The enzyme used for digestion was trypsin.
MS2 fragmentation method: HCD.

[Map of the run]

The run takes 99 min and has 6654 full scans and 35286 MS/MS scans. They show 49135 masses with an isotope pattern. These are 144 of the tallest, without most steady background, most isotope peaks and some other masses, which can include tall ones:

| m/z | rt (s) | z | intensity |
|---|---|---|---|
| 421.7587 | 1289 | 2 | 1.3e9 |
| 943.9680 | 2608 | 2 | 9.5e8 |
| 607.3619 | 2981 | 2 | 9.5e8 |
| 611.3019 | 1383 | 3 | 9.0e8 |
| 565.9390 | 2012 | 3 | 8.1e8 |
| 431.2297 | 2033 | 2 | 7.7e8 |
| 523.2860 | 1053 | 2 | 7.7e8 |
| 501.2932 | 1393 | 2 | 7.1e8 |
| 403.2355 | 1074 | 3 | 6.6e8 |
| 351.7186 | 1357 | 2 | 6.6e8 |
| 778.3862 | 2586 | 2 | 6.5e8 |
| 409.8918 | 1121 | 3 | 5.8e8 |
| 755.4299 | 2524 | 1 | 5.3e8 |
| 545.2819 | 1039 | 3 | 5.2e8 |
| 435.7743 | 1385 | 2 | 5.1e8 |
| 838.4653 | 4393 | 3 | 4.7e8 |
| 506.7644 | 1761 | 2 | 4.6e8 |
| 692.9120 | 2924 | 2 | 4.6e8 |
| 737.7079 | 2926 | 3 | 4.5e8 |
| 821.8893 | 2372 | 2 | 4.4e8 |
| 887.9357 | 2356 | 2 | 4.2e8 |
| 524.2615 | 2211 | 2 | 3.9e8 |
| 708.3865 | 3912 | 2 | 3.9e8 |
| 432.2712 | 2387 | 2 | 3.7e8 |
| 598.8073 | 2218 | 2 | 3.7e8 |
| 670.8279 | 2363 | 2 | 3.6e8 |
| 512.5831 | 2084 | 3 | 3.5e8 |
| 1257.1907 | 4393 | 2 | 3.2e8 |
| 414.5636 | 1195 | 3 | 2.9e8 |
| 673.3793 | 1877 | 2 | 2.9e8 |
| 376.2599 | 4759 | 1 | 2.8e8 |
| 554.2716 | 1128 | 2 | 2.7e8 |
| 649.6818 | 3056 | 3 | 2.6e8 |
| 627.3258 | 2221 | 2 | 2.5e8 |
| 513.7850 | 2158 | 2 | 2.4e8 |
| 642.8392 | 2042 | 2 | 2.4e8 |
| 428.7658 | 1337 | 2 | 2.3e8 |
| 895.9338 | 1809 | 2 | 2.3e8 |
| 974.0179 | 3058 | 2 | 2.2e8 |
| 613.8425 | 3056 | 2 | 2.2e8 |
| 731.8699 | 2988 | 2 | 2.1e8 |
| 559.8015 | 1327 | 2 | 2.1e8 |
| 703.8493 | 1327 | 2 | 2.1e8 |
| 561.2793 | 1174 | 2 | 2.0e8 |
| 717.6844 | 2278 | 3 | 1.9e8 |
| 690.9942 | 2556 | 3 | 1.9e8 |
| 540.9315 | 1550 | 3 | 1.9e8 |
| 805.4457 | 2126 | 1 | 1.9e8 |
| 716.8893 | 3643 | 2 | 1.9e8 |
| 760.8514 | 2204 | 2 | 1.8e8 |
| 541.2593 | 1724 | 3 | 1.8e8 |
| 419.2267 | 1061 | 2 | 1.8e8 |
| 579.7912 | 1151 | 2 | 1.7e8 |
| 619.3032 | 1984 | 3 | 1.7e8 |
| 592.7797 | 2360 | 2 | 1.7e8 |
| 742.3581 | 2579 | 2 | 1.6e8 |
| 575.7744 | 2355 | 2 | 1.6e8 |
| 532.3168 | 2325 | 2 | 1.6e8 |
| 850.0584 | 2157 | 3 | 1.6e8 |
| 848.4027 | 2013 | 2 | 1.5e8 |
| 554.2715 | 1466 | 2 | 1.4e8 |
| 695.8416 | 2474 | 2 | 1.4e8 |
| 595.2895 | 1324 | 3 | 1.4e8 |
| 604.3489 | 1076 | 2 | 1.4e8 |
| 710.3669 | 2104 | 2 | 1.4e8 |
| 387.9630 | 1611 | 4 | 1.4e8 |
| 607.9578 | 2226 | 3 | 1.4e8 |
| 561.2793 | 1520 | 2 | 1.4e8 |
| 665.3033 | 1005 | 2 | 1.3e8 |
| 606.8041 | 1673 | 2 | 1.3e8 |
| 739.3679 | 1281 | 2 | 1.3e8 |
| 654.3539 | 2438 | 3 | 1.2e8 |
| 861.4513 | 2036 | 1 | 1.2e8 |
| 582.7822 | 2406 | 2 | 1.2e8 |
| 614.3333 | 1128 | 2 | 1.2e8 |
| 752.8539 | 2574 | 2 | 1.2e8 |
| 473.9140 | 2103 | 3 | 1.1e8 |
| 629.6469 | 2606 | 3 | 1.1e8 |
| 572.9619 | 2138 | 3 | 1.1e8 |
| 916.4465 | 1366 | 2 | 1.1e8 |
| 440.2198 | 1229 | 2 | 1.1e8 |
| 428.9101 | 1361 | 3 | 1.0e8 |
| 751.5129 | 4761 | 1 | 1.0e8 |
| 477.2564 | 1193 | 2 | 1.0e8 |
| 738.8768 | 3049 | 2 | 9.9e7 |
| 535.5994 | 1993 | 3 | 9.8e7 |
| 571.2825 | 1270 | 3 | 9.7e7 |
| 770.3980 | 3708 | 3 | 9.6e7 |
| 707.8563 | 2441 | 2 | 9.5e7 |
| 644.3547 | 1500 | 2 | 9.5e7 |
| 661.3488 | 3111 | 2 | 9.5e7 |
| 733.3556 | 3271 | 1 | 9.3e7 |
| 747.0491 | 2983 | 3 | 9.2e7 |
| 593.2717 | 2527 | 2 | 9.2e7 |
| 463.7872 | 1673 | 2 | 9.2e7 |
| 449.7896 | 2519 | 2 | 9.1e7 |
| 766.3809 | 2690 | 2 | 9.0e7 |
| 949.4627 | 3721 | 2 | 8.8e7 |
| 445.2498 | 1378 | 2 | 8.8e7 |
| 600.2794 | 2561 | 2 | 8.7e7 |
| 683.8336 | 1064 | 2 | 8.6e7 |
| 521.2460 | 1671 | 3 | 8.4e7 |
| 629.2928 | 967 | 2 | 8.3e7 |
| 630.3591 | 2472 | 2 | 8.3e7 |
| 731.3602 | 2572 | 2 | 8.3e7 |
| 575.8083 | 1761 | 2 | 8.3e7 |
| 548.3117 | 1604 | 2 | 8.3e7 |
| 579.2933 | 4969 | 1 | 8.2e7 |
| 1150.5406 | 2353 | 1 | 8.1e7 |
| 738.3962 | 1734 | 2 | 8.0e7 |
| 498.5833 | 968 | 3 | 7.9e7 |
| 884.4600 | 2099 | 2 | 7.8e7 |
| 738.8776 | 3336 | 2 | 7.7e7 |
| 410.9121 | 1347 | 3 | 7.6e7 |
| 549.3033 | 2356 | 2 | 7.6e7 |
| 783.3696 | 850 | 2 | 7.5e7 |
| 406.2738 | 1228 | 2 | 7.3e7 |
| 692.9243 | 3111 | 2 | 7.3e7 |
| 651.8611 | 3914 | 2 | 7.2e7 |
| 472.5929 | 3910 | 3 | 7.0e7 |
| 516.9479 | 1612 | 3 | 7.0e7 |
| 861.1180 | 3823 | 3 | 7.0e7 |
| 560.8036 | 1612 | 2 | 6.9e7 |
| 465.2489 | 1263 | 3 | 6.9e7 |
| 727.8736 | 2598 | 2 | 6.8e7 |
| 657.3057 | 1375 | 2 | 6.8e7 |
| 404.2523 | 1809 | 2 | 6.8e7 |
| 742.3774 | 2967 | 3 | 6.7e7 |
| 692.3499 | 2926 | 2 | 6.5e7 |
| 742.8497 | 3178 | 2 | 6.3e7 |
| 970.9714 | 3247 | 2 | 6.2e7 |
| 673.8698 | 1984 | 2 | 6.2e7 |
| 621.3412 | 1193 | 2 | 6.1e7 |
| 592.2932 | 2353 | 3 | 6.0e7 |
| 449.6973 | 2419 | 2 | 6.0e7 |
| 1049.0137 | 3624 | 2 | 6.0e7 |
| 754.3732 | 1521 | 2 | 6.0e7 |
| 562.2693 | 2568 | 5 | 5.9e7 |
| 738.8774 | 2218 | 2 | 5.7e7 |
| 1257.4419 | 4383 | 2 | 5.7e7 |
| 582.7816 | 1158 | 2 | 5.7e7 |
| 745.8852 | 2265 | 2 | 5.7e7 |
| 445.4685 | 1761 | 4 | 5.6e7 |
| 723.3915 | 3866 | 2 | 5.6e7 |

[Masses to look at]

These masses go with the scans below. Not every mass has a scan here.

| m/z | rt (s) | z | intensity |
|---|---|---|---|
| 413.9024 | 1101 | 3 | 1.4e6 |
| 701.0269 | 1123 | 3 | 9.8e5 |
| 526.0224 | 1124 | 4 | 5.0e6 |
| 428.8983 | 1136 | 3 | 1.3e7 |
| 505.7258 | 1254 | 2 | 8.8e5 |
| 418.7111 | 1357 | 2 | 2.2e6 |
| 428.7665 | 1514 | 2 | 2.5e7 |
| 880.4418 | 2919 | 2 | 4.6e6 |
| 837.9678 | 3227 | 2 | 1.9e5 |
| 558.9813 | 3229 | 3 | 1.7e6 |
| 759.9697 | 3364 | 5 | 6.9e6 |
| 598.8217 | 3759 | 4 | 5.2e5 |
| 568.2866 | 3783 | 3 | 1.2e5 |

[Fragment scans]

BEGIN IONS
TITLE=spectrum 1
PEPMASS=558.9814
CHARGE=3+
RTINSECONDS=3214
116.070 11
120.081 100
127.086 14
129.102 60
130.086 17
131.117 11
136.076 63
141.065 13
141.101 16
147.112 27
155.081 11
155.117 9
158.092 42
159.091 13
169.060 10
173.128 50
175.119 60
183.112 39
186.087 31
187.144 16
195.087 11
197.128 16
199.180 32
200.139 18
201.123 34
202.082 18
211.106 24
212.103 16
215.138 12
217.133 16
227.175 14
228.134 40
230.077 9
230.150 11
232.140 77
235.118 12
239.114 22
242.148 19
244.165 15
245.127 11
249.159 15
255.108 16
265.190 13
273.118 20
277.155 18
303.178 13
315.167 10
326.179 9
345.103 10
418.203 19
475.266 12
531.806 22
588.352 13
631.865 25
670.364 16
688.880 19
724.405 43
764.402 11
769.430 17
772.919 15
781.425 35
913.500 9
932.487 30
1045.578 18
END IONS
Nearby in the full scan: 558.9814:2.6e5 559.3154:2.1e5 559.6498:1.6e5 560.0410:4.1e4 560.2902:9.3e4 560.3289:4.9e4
Ranked matches:
1. INANSLLYVIRGEGR (99%)
Explained peaks: y1 175.119, y2 232.140, y4 418.203, y8^2+ 475.266, y9^2+ 531.806, y10^2+ 588.352, y11^2+ 631.865, y12^2+ 688.880, y13^2+ 724.405, y14^2+ 781.425, b2 228.134, y1-NH3 158.092, y6-NH3 670.364, y7-NH3 769.430, y8-NH3 932.487, y9-NH3 1045.578, y14-NH3^2+ 772.919, b2-NH3 211.106, a2 200.139, int. SL-CO 173.128, int. SL-H2O 183.112, int. NA 186.087, int. LL-CO 199.180, int. SL 201.123, int. NS 202.082, int. LL 227.175, int. LY-CO 249.159, int. ANS-H2O 255.108, int. ANS 273.118, int. LY 277.155, int. NSL 315.167, Imm-Y 136.076

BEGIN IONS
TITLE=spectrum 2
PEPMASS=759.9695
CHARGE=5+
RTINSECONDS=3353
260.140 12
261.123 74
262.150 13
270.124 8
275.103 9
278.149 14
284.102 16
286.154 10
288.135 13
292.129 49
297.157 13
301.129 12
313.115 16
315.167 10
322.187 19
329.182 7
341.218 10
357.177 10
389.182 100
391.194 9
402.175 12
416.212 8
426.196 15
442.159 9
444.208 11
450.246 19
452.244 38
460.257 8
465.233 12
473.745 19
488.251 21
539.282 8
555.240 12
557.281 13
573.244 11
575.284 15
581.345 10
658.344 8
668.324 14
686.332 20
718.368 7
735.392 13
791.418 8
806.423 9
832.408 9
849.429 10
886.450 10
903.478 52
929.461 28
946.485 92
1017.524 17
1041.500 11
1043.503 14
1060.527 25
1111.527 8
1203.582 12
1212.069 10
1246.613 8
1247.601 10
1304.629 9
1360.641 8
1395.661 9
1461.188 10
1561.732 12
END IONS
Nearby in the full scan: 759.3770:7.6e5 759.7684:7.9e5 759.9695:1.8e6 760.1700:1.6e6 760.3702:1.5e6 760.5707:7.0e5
Ranked matches: none found

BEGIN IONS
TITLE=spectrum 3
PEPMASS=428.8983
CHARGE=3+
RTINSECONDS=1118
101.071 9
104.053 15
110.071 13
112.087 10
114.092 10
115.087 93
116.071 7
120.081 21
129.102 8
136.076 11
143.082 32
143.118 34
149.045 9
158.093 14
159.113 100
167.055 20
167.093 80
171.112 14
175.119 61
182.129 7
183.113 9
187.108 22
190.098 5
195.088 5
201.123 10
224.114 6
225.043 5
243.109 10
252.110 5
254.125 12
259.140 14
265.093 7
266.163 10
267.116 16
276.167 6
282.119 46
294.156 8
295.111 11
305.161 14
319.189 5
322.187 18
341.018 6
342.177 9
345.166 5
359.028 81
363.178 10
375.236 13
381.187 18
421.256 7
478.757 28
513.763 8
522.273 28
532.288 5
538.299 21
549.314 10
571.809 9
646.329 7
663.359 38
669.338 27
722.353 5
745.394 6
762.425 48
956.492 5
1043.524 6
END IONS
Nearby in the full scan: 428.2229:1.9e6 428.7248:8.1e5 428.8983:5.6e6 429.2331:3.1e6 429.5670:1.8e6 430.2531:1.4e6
Ranked matches: unassigned

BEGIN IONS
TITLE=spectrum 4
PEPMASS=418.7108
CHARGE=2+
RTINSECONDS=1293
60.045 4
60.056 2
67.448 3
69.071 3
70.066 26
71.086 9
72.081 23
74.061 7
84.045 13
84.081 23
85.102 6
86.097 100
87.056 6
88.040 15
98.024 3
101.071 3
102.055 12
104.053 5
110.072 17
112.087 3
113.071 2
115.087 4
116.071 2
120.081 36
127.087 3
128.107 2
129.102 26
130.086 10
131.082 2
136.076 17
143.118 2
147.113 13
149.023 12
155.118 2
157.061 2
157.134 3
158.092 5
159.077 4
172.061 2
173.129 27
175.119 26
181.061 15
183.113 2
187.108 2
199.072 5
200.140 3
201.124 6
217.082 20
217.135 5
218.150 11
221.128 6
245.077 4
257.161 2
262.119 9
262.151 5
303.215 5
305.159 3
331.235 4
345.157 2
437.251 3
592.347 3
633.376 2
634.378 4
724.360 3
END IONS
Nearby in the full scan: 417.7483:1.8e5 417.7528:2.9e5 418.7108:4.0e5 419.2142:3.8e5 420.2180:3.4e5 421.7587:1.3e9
Ranked matches:
1. DEGGFLAK (90%)
Explained peaks: y1 147.113, y2 218.150, y3 331.235, y6 592.347, b2 245.077, y1-H2O 129.102, y1-NH3 130.086, y2-H2O 200.140, y2-NH3 201.124, a1 88.040, a2 217.082, int. GGF 262.119, Imm-E-H2O 84.045, Imm-K-NH3 84.081, Imm-L/I 86.097, Imm-E 102.055, Imm-F 120.081

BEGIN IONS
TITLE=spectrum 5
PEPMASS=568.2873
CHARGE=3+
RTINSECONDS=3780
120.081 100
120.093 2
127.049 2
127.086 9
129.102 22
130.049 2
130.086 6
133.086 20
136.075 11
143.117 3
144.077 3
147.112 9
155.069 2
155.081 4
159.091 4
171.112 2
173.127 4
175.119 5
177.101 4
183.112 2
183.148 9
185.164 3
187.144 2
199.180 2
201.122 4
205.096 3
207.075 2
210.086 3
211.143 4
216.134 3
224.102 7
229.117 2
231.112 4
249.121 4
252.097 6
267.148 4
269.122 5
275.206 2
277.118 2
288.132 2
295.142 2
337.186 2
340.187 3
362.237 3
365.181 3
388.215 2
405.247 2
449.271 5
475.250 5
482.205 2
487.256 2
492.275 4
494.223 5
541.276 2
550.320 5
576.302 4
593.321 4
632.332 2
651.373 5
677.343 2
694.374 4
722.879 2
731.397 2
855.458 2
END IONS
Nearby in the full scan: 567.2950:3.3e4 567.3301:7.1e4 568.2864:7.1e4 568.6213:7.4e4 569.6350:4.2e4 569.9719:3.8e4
Ranked matches: unknown

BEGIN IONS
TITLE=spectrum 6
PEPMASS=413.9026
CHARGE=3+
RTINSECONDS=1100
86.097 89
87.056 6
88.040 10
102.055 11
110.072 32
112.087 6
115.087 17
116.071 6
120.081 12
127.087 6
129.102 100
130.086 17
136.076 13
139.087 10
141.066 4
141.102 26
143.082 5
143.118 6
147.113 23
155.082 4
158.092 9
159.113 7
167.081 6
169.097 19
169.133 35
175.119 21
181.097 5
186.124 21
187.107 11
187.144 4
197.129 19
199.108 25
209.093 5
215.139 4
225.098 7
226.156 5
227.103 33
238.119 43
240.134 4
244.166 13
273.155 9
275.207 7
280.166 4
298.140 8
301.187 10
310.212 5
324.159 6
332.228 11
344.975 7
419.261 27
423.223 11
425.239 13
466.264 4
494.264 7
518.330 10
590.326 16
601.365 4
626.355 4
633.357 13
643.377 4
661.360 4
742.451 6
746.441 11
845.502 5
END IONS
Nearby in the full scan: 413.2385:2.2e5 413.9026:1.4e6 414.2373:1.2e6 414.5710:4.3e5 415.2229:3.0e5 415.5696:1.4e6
Ranked matches:
1. APEPVLDVSGKK (99%)
Explained peaks: y1 147.113, y2 275.207, y3 332.228, y4 419.261, y5 518.330, y6 633.357, y7 746.441, y8 845.502, b2 169.097, b3 298.140, b5 494.264, y1-H2O 129.102, y1-NH3 130.086, a2 141.102, a5 466.264, int. SGK 273.155, int. PVL 310.212, int. PEPV 423.223, int. PVLD 425.239, Imm-L/I 86.097, Imm-D 88.040, Imm-E 102.055

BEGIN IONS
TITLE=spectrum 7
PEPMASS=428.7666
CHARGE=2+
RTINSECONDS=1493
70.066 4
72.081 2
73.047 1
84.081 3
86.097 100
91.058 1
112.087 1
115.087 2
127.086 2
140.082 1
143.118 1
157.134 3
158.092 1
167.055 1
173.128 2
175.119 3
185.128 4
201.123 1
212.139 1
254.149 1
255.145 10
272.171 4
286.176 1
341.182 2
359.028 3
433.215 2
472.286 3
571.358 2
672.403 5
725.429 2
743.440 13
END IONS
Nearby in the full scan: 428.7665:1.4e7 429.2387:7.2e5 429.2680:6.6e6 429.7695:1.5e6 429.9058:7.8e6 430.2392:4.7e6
Ranked matches:
1. LSIASIPR (90%)
Explained peaks: y1 175.119, y2 272.171, y7 743.440, b2 201.123, y1-NH3 158.092, y2-NH3 255.145, y7-H2O 725.429, a2 173.128, int. IA-CO 157.134, int. IA 185.128, Imm-P 70.066, Imm-L/I 86.097, Imm-R-NH3 112.087

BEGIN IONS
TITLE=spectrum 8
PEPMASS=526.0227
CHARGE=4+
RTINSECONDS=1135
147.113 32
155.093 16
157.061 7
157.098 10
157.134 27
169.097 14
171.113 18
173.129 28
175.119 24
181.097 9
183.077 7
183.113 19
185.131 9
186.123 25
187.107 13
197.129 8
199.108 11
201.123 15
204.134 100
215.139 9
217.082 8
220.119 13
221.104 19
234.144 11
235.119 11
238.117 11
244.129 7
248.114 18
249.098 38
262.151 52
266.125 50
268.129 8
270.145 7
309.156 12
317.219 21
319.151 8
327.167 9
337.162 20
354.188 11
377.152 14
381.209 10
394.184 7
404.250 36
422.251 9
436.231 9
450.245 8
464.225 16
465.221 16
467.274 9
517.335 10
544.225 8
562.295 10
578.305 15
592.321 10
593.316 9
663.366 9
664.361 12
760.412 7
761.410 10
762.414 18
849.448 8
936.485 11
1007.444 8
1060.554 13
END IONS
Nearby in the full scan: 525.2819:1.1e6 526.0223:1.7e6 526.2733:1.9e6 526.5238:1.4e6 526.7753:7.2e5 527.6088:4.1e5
Ranked matches:
1. LAQHQPTQHPTSEELSIGK (99%)
Explained peaks: y1 147.113, y2 204.134, y3 317.219, y4 404.250, y5 517.335, y10 1060.554, b2 185.131, b4 450.245, b5 578.305, y2-H2O 186.123, y2-NH3 187.107, a2 157.134, a4 422.251, int. QPT-H2O 309.156, int. QPT 327.167, int. AQH 337.162, int. QHQ 394.184, int. HQPT 464.225, int. AQHQ 465.221, int. PTSEE 544.225

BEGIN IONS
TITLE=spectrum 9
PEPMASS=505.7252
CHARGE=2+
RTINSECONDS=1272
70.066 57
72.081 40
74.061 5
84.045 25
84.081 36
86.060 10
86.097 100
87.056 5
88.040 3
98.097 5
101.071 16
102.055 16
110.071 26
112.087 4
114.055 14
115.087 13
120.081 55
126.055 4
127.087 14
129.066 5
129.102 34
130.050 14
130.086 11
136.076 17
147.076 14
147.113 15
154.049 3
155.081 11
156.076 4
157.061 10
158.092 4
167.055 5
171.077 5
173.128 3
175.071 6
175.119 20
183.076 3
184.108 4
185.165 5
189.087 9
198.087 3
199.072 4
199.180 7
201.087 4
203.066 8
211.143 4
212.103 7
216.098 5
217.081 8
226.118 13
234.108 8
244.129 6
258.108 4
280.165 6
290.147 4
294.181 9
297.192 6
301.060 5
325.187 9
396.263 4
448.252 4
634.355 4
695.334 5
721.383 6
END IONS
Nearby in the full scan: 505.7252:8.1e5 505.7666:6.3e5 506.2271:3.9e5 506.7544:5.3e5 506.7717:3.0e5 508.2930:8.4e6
Ranked matches:
1. (ac)-ASDGSQEFK (99%)
Explained peaks: y1 147.113, y2 294.181, y6 695.334, b1 114.055, b2 201.087, y1-H2O 129.102, y1-NH3 130.086, b2-H2O 183.076, a1 86.060, Imm-E-H2O 84.045, Imm-K-NH3 84.081, Imm-D 88.040, Imm-Q 101.071, Imm-E 102.055, Imm-F 120.081

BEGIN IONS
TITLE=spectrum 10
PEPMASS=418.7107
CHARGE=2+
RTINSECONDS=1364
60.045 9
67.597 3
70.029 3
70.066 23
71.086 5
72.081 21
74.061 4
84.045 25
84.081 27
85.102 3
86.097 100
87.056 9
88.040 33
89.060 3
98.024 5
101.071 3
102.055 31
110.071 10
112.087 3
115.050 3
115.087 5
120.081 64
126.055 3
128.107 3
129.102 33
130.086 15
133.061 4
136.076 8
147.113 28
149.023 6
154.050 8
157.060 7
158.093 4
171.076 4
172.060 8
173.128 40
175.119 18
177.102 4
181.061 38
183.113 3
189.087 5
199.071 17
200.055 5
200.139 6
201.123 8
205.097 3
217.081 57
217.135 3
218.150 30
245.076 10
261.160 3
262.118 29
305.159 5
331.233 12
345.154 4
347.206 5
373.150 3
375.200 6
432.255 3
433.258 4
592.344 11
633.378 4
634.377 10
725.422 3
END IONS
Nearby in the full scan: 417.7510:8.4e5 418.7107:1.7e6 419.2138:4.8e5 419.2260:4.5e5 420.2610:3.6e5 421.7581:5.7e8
Same precursor as scan 4. Recurring here: that scan's b2, y1, y2, y3 and y6.
Ranked matches:
1. DEGGFLAK (90%)
Explained peaks: y1 147.113, y2 218.150, y3 331.233, y6 592.344, b2 245.076, y1-H2O 129.102, y1-NH3 130.086, y2-H2O 200.139, y2-NH3 201.123, a1 88.040, a2 217.081, int. GG-CO 87.056, int. GG 115.050, int. GF-CO 177.102, int. GF 205.097, int. FL 261.160, int. GGF 262.118, int. GGFL 375.200, Imm-E-H2O 84.045, Imm-K-NH3 84.081, Imm-L/I 86.097, Imm-E 102.055, Imm-F 120.081

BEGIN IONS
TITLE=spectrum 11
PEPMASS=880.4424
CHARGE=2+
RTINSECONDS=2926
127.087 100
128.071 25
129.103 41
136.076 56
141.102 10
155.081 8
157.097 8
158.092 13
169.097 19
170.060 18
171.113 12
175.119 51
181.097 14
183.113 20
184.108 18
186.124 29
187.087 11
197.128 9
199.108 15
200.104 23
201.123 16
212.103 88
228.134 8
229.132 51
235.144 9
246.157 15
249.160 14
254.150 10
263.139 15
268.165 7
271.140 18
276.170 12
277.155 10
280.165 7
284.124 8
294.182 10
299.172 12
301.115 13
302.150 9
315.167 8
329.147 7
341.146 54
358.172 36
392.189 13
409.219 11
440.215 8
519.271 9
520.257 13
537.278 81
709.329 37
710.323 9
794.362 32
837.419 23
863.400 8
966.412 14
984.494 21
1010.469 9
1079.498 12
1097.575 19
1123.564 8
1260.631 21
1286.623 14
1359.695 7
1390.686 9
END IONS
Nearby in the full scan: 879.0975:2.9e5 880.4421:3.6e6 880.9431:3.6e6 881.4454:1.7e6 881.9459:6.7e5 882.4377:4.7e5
Ranked matches:
1. AAVGAPTILGDC(cam)PFSQR (90%)
Explained peaks: y1 175.119, y4 537.278, y6 794.362, y8 966.412, y9 1079.498, y12 1390.686, b4 299.172, y1-NH3 158.092, y4-H2O 519.271, y4-NH3 520.257

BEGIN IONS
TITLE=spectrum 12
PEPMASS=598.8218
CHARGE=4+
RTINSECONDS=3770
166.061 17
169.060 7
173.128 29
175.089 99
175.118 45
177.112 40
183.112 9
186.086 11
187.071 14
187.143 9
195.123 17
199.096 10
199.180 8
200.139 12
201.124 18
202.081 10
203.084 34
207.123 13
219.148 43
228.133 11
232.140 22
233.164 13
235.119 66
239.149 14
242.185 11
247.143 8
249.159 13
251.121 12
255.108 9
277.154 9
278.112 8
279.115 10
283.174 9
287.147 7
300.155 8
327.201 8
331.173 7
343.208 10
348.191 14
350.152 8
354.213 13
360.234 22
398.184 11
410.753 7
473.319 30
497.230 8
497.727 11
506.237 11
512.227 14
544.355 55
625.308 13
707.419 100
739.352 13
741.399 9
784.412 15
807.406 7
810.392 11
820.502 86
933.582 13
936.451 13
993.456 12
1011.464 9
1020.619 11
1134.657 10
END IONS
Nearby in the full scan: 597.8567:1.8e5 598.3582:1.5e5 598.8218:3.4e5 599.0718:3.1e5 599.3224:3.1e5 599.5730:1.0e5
Ranked matches:
1. AMFVPHYNLNANSIIYALKGR (50%)
2. AMFVPHYNLNANSILYALKGR (50%)
Explained peaks under the best match: y1 175.118, y2 232.140, y3 360.234, y4 473.319, y5 544.355, y6 707.419, y6^2+ 354.213, y7 820.502, y7^2+ 410.753, y8 933.582, y9 1020.619, y10 1134.657, b2 203.084, b3 350.152, y3-NH3 343.208, a2 175.089, int. SI-CO 173.128, int. SI-H2O 183.112, int. NA 186.086, int. NL-CO 200.139, int. SI 201.124, int. NS 202.081, int. PH-CO 207.123, int. FV-CO 219.148, int. NL 228.133, int. PH 235.119, int. LK 242.185, int. FV 247.143, int. IY-CO 249.159, int. MF-CO 251.121, int. IY 277.154, int. YN 278.112, int. MF 279.115, int. IYA 348.191, int. PHY 398.184, int. PHYN 512.227, int. PHYNL 625.308, int. PHYNLN 739.352

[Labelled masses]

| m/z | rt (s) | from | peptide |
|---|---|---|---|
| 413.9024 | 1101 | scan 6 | APEPVLDVSGKK |
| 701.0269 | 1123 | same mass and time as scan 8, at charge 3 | LAQHQPTQHPTSEELSIGK |
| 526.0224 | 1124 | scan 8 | LAQHQPTQHPTSEELSIGK |
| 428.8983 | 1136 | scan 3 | unknown |
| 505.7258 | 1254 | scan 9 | (ac)-ASDGSQEFK |
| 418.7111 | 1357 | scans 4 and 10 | DEGGFLAK |
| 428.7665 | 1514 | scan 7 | LSIASIPR |
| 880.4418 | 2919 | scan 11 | AAVGAPTILGDC(cam)PFSQR |
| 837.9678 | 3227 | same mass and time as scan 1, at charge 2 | INANSLLYVIRGEGR |
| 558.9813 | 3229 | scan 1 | INANSLLYVIRGEGR |
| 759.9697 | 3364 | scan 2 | unknown |
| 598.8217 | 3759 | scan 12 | AMFVPHYNLNANSIIYALKGR (I or L uncertain) |
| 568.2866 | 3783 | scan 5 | unknown |